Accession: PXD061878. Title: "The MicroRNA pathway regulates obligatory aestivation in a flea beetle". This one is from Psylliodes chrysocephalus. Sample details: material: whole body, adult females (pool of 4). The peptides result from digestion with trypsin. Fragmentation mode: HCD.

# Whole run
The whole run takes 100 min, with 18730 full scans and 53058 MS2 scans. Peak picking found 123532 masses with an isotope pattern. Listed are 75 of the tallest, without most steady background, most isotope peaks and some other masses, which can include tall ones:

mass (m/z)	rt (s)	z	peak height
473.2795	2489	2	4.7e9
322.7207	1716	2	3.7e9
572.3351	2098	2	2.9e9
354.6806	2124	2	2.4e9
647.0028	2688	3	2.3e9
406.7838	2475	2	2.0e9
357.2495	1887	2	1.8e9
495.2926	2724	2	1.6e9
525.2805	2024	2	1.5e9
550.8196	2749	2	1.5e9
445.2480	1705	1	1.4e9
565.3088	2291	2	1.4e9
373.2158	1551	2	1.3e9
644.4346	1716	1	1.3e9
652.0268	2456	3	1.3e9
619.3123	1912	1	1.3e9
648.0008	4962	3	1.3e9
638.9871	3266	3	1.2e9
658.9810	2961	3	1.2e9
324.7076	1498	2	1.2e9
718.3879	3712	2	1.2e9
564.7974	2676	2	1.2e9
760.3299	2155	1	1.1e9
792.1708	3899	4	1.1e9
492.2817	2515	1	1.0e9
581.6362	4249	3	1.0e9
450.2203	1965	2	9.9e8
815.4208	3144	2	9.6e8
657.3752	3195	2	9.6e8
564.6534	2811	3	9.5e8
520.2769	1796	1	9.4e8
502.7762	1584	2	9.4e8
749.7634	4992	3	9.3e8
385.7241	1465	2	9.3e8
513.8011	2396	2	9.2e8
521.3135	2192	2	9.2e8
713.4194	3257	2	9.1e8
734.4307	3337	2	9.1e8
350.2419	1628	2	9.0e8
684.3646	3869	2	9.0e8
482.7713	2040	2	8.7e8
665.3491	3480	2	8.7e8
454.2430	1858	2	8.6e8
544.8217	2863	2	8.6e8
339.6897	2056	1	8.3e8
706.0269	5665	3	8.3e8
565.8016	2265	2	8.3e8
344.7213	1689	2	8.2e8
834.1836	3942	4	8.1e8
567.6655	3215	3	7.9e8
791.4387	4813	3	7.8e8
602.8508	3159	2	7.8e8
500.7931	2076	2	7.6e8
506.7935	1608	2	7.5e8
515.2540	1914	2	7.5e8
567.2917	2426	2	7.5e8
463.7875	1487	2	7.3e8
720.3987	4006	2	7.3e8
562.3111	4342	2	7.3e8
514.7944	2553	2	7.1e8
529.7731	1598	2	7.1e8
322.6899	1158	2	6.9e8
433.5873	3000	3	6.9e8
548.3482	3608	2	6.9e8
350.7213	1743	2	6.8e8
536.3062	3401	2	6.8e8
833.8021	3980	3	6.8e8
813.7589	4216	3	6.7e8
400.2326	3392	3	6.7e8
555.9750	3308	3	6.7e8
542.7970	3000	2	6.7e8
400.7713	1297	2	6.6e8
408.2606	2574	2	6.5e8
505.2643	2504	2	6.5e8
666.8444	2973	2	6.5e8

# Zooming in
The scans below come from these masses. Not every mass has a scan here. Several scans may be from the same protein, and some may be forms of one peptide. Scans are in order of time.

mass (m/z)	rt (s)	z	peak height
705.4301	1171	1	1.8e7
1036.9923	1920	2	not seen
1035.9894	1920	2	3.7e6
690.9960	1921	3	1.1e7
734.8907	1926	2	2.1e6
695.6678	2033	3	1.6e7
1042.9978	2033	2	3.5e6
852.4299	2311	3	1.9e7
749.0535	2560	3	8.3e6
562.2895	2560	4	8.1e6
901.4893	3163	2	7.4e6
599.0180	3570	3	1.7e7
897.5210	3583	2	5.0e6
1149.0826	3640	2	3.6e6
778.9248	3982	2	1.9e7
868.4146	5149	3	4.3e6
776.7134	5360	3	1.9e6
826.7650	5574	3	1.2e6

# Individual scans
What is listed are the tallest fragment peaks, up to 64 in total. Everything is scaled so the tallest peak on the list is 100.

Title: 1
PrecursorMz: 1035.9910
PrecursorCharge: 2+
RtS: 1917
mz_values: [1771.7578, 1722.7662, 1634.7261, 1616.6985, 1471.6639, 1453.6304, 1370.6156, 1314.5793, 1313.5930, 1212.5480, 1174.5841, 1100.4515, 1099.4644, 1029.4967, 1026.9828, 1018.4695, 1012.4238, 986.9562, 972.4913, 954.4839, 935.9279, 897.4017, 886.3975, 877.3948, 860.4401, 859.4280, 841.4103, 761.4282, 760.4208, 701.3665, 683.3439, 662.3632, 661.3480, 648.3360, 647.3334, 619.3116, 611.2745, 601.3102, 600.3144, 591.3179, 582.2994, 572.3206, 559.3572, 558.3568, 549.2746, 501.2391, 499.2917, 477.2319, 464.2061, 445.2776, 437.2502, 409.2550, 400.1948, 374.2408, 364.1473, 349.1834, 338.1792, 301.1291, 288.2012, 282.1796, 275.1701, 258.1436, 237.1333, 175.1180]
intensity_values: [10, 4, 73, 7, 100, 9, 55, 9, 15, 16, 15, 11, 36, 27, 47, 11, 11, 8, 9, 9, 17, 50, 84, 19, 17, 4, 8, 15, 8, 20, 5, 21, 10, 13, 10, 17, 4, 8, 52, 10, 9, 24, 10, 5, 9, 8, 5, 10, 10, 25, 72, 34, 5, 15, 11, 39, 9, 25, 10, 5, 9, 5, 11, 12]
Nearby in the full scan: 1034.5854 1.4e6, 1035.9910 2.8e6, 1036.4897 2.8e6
Ions assigned:
  175.12 y1
  349.18 y3
  464.21 y4
  611.27 y5
  897.40 y8
  1012.42 y9
  1099.46 y10
  1212.55 y11
  1313.59 y12
  1370.62 y13
  1471.66 y14
  1634.73 y15
  1771.76 y16
  886.40 y16^2
  935.93 y17^2
  437.25 b4
  600.31 b5
  701.37 b6
  859.43 b8
  1174.58 b11
  1722.77 b16
  1453.63 y14-H2O
  1616.70 y15-H2O
  877.39 y16-H2O^2
  282.18 b3-H2O
  582.30 b5-H2O
  683.34 b6-H2O
  841.41 b8-H2O
  409.26 a4
  572.32 a5
  1026.98 p-H2O^2
  237.13 internal-VH
  301.13 internal-HY
  338.18 internal-TVH
  400.19 internal-VHY
Best hit: VTVHYTGTLSDGTQFDSSR (firm, 99%)

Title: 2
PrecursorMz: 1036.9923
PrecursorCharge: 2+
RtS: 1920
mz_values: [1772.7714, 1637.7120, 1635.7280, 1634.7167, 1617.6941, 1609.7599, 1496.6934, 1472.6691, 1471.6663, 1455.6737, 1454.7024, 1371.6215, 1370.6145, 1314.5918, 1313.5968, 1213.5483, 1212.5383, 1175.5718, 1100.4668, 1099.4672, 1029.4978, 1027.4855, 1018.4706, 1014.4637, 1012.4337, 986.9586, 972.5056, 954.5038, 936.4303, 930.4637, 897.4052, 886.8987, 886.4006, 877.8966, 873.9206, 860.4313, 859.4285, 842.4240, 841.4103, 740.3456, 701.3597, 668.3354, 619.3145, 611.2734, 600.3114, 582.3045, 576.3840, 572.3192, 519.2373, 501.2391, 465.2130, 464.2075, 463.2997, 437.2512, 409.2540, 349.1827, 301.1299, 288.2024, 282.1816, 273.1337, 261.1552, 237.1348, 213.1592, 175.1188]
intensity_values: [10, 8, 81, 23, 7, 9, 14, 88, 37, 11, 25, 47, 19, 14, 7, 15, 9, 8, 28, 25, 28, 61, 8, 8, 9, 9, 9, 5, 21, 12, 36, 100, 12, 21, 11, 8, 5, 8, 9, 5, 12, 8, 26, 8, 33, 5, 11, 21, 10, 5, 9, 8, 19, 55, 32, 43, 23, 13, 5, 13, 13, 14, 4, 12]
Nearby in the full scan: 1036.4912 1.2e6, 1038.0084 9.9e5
Ions assigned:
  175.12 y1
  349.18 y3
  464.21 y4
  611.27 y5
  897.41 y8
  1012.43 y9
  1099.47 y10
  1212.54 y11
  1313.60 y12
  1370.61 y13
  1471.67 y14
  1634.72 y15
  886.40 y16^2
  437.25 b4
  600.31 b5
  701.36 b6
  859.43 b8
  972.51 b9
  1617.69 y15-NH3
  877.90 y16-NH3^2
  282.18 b3-H2O
  582.30 b5-H2O
  841.41 b8-H2O
  954.50 b9-H2O
  409.25 a4
  572.32 a5
  1027.49 p-NH3^2
  860.43 b8 M+1
  886.90 y16^2 M+1
  1100.47 y10 M+1
  1213.55 y11 M+1
  1314.59 y12 M+1
  1371.62 y13 M+1
  1472.67 y14 M+1
  1635.73 y15 M+1
Best hit: VTVHYTGTLSDGTQFDSSR picked at isotope +2 (firm, 99%)

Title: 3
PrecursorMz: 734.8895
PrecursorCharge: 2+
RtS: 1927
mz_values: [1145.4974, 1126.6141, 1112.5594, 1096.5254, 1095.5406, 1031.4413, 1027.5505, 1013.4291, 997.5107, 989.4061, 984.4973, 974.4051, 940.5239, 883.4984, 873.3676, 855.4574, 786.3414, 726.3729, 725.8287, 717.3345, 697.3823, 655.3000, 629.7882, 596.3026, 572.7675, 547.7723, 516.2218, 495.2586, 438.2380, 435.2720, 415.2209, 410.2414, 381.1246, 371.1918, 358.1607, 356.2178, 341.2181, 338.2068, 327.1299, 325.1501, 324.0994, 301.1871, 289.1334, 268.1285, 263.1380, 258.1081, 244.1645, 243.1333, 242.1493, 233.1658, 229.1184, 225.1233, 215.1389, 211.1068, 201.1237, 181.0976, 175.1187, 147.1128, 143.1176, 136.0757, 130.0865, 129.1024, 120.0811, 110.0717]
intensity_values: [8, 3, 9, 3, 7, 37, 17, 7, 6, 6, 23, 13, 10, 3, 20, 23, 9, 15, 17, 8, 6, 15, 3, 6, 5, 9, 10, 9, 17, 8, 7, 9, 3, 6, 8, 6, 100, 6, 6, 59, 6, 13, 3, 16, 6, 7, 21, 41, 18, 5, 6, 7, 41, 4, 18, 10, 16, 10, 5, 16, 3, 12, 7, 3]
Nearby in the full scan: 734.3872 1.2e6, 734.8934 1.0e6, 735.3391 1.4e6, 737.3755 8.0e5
Ions assigned:
  147.11 y1
  244.16 y2
  341.22 y3
  697.38 y7
  855.46 y9
  984.50 y10
  1112.56 y11
  243.13 b2
  356.22 b3
  129.10 y1-H2O
  130.09 y1-NH3
  1095.54 y11-NH3
  547.77 y11-H2O^2
  225.12 b2-H2O
  338.21 b3-H2O
  215.14 a2
  371.19 internal-IQE
Best hit: EIIQEGTGDALPPK picked at isotope +1 (firm, 99%)

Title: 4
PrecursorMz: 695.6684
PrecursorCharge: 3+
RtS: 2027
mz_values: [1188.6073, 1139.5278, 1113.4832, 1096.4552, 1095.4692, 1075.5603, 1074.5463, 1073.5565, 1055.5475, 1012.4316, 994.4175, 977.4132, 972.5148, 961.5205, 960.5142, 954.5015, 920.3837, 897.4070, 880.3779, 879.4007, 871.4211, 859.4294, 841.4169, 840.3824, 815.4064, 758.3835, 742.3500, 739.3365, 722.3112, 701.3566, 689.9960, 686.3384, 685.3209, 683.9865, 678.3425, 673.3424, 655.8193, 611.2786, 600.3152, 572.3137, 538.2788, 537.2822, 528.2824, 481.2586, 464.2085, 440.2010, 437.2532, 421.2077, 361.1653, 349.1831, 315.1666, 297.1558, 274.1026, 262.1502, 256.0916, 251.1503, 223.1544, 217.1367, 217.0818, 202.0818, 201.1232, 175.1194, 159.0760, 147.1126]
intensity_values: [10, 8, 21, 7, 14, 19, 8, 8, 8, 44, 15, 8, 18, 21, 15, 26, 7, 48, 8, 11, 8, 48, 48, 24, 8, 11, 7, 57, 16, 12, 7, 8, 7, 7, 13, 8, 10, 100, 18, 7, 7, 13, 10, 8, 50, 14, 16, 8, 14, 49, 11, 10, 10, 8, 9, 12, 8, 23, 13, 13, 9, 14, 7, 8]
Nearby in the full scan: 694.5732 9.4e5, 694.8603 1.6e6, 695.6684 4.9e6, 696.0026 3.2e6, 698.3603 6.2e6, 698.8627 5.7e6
Ions assigned:
  175.12 y1
  262.15 y2
  349.18 y3
  464.21 y4
  611.28 y5
  739.34 y6
  840.38 y7
  897.41 y8
  1012.43 y9
  1113.48 y10
  201.12 b2
  437.25 b4
  600.32 b5
  701.36 b6
  758.38 b7
  859.43 b8
  972.51 b9
  1073.56 b10
  537.28 b10^2
  722.31 y6-NH3
  361.17 y6-H2O^2
  879.40 y8-H2O
  880.38 y8-NH3
  440.20 y8-H2O^2
  994.42 y9-H2O
  1095.47 y10-H2O
  1096.46 y10-NH3
  841.42 b8-H2O
  421.21 b8-H2O^2
  954.50 b9-H2O
  1055.55 b10-H2O
  528.28 b10-H2O^2
  690.00 p-NH3^3
  159.08 internal-TG
  217.08 internal-TD
  256.09 internal-TDG-H2O
  274.10 internal-TDG
Best hit: VTVHYTGTLTDGTQFDSSR (firm, 99%)

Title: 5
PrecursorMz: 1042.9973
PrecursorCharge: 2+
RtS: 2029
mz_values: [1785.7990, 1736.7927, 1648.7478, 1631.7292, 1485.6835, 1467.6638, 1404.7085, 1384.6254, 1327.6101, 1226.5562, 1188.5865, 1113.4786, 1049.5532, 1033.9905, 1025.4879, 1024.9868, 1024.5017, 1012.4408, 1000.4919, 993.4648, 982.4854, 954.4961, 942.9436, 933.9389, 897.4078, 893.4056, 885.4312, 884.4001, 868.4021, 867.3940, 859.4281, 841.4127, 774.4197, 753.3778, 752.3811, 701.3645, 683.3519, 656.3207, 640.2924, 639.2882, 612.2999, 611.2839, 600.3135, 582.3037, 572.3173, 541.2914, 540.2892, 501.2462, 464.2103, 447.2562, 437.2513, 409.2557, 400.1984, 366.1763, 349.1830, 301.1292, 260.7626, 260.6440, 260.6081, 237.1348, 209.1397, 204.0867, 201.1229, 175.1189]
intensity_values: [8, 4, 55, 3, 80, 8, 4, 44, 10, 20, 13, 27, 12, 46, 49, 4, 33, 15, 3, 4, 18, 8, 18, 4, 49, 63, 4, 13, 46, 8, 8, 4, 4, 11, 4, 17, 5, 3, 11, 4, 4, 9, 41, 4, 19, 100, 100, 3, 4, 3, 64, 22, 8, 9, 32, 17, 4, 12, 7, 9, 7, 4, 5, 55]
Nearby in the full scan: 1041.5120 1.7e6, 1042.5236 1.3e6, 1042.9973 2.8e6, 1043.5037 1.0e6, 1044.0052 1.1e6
Same neutral mass as scan 4, at another charge and at about the same time. Recurring here: that scan's b8, y1, y3, y4, y5, y8, y9 and y10.
Ions assigned:
  175.12 y1
  349.18 y3
  464.21 y4
  611.28 y5
  897.41 y8
  1012.44 y9
  1113.48 y10
  1226.56 y11
  1327.61 y12
  1384.63 y13
  1485.68 y14
  1648.75 y15
  1785.80 y16
  893.41 y16^2
  942.94 y17^2
  993.46 y18^2
  201.12 b2
  437.25 b4
  600.31 b5
  701.36 b6
  859.43 b8
  1188.59 b11
  1736.79 b16
  1467.66 y14-H2O
  1631.73 y15-NH3
  884.40 y16-H2O^2
  933.94 y17-H2O^2
  582.30 b5-H2O
  683.35 b6-H2O
  841.41 b8-H2O
  954.50 b9-H2O
  409.26 a4
  572.32 a5
  1033.99 p-H2O^2
  209.14 internal-VH-CO
  237.13 internal-VH
  301.13 internal-HY
  400.20 internal-VHY
  501.25 internal-TVHY
Best hit: VTVHYTGTLTDGTQFDSSR (firm, 99%)

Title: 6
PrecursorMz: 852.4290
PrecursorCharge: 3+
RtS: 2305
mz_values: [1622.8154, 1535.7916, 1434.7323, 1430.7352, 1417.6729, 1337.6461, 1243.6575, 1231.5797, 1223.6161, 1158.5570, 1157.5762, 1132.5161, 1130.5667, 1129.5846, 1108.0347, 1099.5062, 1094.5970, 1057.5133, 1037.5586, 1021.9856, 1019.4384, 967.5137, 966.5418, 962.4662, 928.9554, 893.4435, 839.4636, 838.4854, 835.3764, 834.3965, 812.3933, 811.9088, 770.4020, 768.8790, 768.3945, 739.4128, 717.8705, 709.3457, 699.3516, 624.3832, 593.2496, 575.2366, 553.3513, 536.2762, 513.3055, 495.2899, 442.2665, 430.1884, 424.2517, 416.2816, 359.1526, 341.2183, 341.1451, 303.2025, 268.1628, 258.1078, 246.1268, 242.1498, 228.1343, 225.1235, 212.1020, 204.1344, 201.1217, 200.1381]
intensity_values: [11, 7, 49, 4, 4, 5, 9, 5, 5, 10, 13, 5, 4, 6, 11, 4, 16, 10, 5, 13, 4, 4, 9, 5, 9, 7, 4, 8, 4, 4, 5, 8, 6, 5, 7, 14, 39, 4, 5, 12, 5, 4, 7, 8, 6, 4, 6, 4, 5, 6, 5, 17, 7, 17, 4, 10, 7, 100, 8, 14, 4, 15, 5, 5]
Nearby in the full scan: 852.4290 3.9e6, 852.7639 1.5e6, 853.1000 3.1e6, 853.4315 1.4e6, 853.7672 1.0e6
Ions assigned:
  204.13 y2
  303.20 y3
  416.28 y4
  553.35 y5
  624.38 y6
  739.41 y7
  838.49 y8
  966.54 y9
  1094.60 y11
  1434.73 y14
  717.87 y14^2
  1535.79 y15
  768.39 y15^2
  1622.82 y16
  811.91 y16^2
  893.44 y17^2
  928.96 y18^2
  1021.99 y20^2
  1057.51 y21^2
  1108.03 y22^2
  1157.58 y23^2
  242.15 b2
  341.22 b3
  442.27 b4
  513.31 b5
  770.40 b8
  225.12 b2-NH3
  424.25 b4-H2O
  495.29 b5-H2O
  200.14 internal-QV-CO
  201.12 internal-VT
  212.10 internal-PN
  228.13 internal-QV
  258.11 internal-AGE
  341.15 internal-PNE
Best hit: IQVTAGEAYSTPNEGAQVDAHIVGK (firm, 99%)

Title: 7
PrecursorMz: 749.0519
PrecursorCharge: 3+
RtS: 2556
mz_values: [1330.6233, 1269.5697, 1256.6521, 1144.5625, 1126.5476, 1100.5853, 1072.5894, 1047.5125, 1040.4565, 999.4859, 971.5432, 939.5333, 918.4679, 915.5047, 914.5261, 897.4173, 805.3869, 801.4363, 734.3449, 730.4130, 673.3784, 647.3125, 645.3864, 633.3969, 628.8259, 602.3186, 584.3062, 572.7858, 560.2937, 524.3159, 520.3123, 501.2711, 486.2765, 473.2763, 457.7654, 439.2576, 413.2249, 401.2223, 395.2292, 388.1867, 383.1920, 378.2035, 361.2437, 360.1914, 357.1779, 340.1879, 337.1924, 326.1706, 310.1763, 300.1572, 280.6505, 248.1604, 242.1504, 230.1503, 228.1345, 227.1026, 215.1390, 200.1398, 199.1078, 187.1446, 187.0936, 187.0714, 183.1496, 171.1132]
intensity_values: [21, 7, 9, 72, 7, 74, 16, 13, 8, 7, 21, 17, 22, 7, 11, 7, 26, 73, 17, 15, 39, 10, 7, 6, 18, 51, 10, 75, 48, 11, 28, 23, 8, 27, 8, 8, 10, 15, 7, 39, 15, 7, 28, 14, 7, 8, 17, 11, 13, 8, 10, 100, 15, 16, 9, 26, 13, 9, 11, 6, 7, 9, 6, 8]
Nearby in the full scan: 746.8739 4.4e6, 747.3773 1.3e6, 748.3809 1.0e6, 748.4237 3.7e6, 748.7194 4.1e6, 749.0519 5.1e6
Ions assigned:
  248.16 y2
  395.23 y3
  647.31 y5
  734.34 y6
  805.39 y7
  918.47 y8
  1047.51 y9
  1144.56 y10
  572.79 y10^2
  1330.62 y12
  413.22 b4
  560.29 b5
  280.65 b5^2
  673.38 b6
  337.19 b6^2
  801.44 b7
  401.22 b7^2
  914.53 b8
  457.77 b8^2
  971.54 b9
  486.28 b9^2
  1100.59 b10
  230.15 y2-H2O
  378.20 y3-NH3
  1126.55 y10-H2O
  645.39 a6
  1072.59 a10
  171.11 internal-LG
  187.07 internal-GE
  199.11 internal-EP-CO
  227.10 internal-EP
  242.15 internal-IQ
  300.16 internal-LGE
  340.19 internal-PEL
Best hit: RGQAFIQLGEPELASHDFTK picked at isotope +1 (firm, 99%)

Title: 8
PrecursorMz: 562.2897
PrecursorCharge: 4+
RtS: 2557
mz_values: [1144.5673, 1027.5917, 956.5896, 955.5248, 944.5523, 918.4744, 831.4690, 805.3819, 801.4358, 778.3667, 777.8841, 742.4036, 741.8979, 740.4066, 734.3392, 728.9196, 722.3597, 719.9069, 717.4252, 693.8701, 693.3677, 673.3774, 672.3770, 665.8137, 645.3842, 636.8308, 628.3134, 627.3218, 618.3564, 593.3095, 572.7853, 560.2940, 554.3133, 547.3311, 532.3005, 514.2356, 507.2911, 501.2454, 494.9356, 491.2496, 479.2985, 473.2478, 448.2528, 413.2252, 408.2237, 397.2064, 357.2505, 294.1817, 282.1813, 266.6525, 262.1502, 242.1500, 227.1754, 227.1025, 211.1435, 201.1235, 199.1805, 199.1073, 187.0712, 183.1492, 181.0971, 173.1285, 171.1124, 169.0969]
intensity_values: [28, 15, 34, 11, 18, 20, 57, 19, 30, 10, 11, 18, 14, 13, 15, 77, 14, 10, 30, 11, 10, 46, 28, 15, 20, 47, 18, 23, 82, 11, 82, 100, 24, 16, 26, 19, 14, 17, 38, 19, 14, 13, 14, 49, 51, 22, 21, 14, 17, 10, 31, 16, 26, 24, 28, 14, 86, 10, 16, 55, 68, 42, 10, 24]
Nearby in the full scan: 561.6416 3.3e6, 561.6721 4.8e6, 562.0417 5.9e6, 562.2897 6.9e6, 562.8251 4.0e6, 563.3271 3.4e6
Ions assigned:
  734.34 y6
  805.38 y7
  918.47 y8
  1144.57 y10
  572.79 y10^2
  665.81 y12^2
  722.36 y13^2
  413.23 b4
  560.29 b5
  673.38 b6
  801.44 b7
  532.30 a5
  645.38 a6
  397.21 internal-LGEP
Best hit: RGQAFIQLGEPELASHDFTK picked at isotope +2 (good, 90%)

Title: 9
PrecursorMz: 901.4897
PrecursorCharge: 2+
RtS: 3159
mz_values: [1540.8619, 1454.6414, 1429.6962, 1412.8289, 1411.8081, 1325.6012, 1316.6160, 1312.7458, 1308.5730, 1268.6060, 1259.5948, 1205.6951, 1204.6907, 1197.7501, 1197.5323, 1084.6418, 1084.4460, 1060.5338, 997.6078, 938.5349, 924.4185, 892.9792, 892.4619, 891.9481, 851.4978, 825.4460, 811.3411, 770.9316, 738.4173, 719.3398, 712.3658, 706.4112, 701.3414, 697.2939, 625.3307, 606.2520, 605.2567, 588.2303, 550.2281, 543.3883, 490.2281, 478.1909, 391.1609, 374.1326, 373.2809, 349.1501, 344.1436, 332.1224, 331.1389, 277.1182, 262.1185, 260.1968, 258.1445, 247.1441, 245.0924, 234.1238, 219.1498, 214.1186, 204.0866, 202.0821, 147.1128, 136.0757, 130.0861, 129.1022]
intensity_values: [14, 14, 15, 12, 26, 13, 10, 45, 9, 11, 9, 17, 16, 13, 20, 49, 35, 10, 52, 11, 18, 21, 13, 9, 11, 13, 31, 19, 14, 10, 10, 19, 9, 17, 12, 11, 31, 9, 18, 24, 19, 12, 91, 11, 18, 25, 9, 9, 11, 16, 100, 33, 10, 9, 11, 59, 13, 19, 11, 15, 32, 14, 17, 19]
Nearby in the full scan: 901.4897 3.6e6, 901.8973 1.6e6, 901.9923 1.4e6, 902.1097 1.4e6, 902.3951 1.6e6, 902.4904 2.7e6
Ions assigned:
  147.11 y1
  260.20 y2
  373.28 y3
  543.39 y5
  997.61 y9
  1084.64 y10
  1312.75 y12
  1411.81 y13
  706.41 y13^2
  1540.86 y14
  770.93 y14^2
  262.12 b2
  391.16 b3
  490.23 b4
  605.26 b5
  1259.59 b11
  1316.62 b12
  1429.70 b13
  129.10 y1-H2O
  130.09 y1-NH3
  245.09 b2-NH3
  374.13 b3-NH3
  588.23 b5-NH3
  234.12 a2
  892.98 p-NH3^2
  277.12 internal-FE
  344.14 internal-EVD
  625.33 internal-PNKDGI
Best hit: NFEVDISPNKDGILLK (firm, 99%)

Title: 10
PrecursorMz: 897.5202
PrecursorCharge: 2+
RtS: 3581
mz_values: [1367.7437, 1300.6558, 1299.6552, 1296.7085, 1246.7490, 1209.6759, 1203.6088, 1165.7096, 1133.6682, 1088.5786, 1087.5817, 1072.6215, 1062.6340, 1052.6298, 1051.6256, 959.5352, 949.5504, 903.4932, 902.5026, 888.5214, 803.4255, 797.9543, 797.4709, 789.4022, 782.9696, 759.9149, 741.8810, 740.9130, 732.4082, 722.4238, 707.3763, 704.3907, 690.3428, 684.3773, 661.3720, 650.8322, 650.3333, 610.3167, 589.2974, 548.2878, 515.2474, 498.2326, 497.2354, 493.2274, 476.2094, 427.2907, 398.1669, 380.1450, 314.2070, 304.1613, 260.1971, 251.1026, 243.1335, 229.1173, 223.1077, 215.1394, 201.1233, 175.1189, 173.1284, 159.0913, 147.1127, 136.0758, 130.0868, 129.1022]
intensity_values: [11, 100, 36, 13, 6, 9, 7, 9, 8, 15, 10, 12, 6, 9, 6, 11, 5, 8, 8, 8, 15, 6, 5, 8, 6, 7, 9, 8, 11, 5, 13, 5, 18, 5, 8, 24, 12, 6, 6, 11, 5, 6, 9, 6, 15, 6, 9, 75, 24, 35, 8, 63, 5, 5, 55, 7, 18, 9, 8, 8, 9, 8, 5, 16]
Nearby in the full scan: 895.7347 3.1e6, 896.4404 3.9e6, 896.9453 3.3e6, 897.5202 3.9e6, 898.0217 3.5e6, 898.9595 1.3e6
Ions assigned:
  147.11 y1
  260.20 y2
  548.29 y4
  661.37 y5
  732.41 y6
  959.54 y8
  1072.62 y9
  1209.68 y10
  1296.71 y11
  1367.74 y12
  684.38 y12^2
  740.91 y13^2
  797.47 y14^2
  201.12 b2
  314.21 b3
  427.29 b4
  722.42 b7
  949.55 b9
  1062.63 b10
  1133.67 b11
  1246.75 b12
  129.10 y1-H2O
  130.09 y1-NH3
  173.13 a2
  888.52 p-H2O^2
Best hit: SLLLASHLNIALC[Carbamidomethyl]QLK (firm, 99%)

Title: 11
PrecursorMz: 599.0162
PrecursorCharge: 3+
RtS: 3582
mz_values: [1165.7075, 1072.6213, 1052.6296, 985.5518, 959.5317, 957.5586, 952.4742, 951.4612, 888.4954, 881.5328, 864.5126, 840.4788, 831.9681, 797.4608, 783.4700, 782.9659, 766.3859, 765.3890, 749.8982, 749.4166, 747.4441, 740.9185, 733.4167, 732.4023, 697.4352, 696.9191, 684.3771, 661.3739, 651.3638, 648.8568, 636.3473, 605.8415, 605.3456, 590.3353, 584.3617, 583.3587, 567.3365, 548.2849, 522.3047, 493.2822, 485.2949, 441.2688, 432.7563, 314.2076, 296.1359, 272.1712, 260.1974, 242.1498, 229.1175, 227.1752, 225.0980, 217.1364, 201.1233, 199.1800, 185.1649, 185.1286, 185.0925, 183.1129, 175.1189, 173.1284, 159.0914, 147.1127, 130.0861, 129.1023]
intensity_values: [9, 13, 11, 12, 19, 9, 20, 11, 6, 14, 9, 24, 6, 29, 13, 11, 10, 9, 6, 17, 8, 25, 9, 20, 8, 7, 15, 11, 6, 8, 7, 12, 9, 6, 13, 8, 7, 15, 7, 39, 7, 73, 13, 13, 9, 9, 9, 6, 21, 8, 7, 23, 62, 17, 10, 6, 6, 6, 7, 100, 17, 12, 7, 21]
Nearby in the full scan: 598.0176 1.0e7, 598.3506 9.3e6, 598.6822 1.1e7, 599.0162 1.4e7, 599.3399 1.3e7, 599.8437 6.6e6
Ions assigned:
  147.11 y1
  260.20 y2
  548.28 y4
  661.37 y5
  732.40 y6
  959.53 y8
  1072.62 y9
  605.35 y10^2
  648.86 y11^2
  684.38 y12^2
  740.92 y13^2
  797.46 y14^2
  201.12 b2
  314.21 b3
  567.34 b11^2
  129.10 y1-H2O
  130.09 y1-NH3
  183.11 b2-H2O
  173.13 a2
  296.14 internal-ASH
  605.84 y10^2 M+1
Best hit: SLLLASHLNIALC[Carbamidomethyl]QLK picked at isotope +1 (firm, 99%)

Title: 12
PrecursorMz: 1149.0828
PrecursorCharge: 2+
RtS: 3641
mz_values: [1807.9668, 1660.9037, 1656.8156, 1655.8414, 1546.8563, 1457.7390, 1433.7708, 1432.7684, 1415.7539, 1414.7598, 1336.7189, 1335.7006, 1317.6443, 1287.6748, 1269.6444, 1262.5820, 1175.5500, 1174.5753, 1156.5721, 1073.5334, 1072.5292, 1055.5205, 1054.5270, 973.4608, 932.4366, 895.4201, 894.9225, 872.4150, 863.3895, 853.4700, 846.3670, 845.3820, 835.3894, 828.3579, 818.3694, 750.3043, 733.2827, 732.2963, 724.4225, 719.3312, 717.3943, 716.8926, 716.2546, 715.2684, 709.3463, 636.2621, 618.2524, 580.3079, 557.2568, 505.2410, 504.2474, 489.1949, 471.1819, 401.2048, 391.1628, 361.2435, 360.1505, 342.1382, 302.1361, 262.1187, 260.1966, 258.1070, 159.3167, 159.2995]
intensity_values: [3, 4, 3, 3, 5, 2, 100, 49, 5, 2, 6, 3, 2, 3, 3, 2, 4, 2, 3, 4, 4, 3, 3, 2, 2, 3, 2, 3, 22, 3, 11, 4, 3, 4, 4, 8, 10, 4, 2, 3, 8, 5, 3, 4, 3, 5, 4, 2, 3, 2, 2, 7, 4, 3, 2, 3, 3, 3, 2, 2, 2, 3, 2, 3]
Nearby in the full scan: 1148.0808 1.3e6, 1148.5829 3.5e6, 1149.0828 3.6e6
Ions assigned:
  260.20 y2
  361.24 y3
  724.42 y6
  853.47 y7
  1335.70 y12
  1432.77 y13
  716.89 y13^2
  360.15 b4
  489.19 b5
  636.26 b6
  750.30 b7
  863.39 b8
  1414.76 y13-H2O
  1415.75 y13-NH3
  342.14 b4-H2O
  471.18 b5-H2O
  618.25 b6-H2O
  732.30 b7-H2O
  733.28 b7-NH3
  845.38 b8-H2O
  846.37 b8-NH3
  835.39 a8
  258.11 internal-QE
  262.12 internal-FN
  391.16 internal-EFN
  401.20 internal-ATVE
  504.25 internal-EFNI
  580.31 internal-PPNATV
  717.39 y13^2 M+1
  1433.77 y13 M+1
Best hit: SGSQEFNIPPNATVEYTVTLK picked at isotope +2 (firm, 99%)

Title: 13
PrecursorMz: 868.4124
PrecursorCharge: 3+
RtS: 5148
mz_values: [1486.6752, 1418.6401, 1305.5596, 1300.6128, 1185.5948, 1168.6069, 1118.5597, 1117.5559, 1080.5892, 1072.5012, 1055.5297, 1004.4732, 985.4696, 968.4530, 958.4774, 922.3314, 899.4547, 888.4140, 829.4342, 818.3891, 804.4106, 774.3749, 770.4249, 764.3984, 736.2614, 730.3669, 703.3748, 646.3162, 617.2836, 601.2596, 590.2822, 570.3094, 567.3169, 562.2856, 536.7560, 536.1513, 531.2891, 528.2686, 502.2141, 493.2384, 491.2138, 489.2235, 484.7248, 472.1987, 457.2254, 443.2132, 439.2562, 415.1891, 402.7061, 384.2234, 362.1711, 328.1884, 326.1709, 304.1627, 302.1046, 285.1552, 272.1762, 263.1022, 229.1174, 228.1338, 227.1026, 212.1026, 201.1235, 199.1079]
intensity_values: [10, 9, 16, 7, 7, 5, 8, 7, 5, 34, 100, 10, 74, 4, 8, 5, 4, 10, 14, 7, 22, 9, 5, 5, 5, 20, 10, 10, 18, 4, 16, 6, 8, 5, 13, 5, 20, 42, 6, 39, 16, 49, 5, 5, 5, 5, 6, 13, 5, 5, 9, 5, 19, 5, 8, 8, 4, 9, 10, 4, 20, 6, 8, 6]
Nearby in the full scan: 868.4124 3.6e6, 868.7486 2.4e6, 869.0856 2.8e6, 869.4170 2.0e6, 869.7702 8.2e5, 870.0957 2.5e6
Ions assigned:
  304.16 y2
  531.29 y5
  646.32 y6
  774.37 y7
  888.41 y8
  985.47 y9
  493.24 y9^2
  1072.50 y10
  536.76 y10^2
  1185.59 y11
  1300.61 y12
  1486.68 y14
  263.10 b2
  362.17 b3
  491.21 b4
  590.28 b5
  818.39 b7
  1004.47 b8
  1117.56 b9
  1418.64 b12
  484.72 y9-NH3^2
  562.29 a5
  201.12 internal-LS
  212.10 internal-PN
  228.13 internal-GGI
  229.12 internal-VE
  328.19 internal-VEV
  443.21 internal-DVEV
  1118.56 b9 M+1
Best hit: FDVEVIDWIGEDLSPNQDGGIER (firm, 99%)

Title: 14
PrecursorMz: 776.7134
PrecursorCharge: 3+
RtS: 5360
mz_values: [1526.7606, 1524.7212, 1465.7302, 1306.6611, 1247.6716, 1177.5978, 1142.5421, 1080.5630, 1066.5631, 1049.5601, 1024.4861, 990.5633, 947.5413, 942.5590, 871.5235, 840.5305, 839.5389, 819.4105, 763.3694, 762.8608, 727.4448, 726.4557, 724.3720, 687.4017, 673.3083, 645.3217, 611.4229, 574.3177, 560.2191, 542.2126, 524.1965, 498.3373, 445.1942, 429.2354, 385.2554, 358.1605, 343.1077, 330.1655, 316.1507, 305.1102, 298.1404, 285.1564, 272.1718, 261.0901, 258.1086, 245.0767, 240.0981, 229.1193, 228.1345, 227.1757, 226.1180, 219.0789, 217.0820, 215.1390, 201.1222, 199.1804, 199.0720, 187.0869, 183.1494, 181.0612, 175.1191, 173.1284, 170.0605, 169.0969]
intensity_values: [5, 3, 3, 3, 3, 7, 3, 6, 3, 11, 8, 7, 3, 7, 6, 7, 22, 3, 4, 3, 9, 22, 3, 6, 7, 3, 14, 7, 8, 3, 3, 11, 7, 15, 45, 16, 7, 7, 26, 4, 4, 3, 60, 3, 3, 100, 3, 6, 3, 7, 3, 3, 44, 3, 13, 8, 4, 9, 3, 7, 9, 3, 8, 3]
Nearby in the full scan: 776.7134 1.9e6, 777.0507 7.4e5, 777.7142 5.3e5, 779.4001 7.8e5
Ions assigned: no assignments
Best hit: unassigned

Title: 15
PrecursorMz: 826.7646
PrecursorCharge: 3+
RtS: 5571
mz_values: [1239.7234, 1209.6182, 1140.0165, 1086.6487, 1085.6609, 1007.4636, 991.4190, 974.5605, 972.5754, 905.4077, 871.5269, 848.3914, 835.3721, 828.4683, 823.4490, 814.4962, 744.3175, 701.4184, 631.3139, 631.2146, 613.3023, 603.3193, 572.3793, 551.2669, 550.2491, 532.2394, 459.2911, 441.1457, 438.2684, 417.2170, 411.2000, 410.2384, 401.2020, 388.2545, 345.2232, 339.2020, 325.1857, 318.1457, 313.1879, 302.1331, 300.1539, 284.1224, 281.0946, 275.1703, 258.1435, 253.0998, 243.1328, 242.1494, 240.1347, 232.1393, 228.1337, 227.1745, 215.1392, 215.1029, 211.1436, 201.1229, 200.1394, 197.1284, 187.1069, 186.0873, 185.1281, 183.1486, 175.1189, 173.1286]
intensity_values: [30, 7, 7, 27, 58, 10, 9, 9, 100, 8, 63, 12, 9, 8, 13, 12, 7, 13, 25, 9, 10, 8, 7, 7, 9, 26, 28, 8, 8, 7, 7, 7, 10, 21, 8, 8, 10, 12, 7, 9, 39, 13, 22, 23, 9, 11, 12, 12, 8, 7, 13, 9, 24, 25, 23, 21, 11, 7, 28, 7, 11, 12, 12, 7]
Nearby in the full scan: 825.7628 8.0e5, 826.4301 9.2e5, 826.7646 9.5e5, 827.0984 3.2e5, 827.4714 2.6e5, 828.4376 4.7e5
Ions assigned:
  275.17 y2
  388.25 y3
  459.29 y4
  572.38 y5
  701.42 y6
  814.50 y7
  871.53 y8
  972.58 y9
  1085.66 y10
  215.10 b2
  302.13 b3
  550.25 b5
  835.37 b8
  258.14 y2-NH3
  284.12 b3-H2O
  532.24 b5-H2O
  631.31 b6-H2O
  187.11 a2
  173.13 internal-TV-CO
  185.13 internal-IA
  186.09 internal-AN
  197.13 internal-IT-H2O
  200.14 internal-NI-CO
  201.12 internal-TV
  215.14 internal-IT
  227.17 internal-II
  228.13 internal-NI
  242.15 internal-IQ
  243.13 internal-LE
  300.15 internal-GLE
  313.19 internal-AIQ
  401.20 internal-TGLE
Best hit: DVSFTVGEGSDANIITGLEIAIQK picked at isotope +1 (firm, 98%)

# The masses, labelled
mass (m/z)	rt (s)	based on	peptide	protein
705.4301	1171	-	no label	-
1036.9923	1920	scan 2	VTVHYTGTLSDGTQFDSSR picked at isotope +2	peptidylprolyl isomerase (A0A9P0D420)
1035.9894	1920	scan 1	VTVHYTGTLSDGTQFDSSR	peptidylprolyl isomerase (A0A9P0D420)
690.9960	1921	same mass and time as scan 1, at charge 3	VTVHYTGTLSDGTQFDSSR	peptidylprolyl isomerase (A0A9P0D420)
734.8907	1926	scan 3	EIIQEGTGDALPPK picked at isotope +1	peptidylprolyl isomerase (A0A9P0D420)
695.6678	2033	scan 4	VTVHYTGTLTDGTQFDSSR	peptidylprolyl isomerase (A0A9P0D420)
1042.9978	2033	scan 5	VTVHYTGTLTDGTQFDSSR	peptidylprolyl isomerase (A0A9P0D420)
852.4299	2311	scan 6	IQVTAGEAYSTPNEGAQVDAHIVGK	peptidylprolyl isomerase (A0A9P0D420)
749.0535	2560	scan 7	RGQAFIQLGEPELASHDFTK picked at isotope +1	peptidylprolyl isomerase (A0A9P0D420)
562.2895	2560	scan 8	RGQAFIQLGEPELASHDFTK picked at isotope +2	peptidylprolyl isomerase (A0A9P0D420)
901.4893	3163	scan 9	NFEVDISPNKDGILLK	peptidylprolyl isomerase (A0A9P0D420)
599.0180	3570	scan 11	SLLLASHLNIALC[Carbamidomethyl]QLK picked at isotope +1	peptidylprolyl isomerase (A0A9P0D420)
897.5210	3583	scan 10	SLLLASHLNIALC[Carbamidomethyl]QLK	peptidylprolyl isomerase (A0A9P0D420)
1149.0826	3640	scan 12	SGSQEFNIPPNATVEYTVTLK picked at isotope +2	peptidylprolyl isomerase (A0A9P0D420)
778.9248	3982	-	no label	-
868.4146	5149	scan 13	FDVEVIDWIGEDLSPNQDGGIER	peptidylprolyl isomerase (A0A9P0D420)
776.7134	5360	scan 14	no label	-
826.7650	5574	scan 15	DVSFTVGEGSDANIITGLEIAIQK picked at isotope +1	peptidylprolyl isomerase (A0A9P0D420)

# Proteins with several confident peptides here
- Scans 1, 2, 3, 4, 5, 6, 7, 8, 9, 10, 11, 12, 13 and 15: 10 peptides of peptidylprolyl isomerase (PSYICH_LOCUS13431, A0A9P0D420). These scans cover residues 24-37, 41-59, 145-160, 178-196, 255-302, 312-335, 355-375, 439-454 and 482-501 of its 597 residues.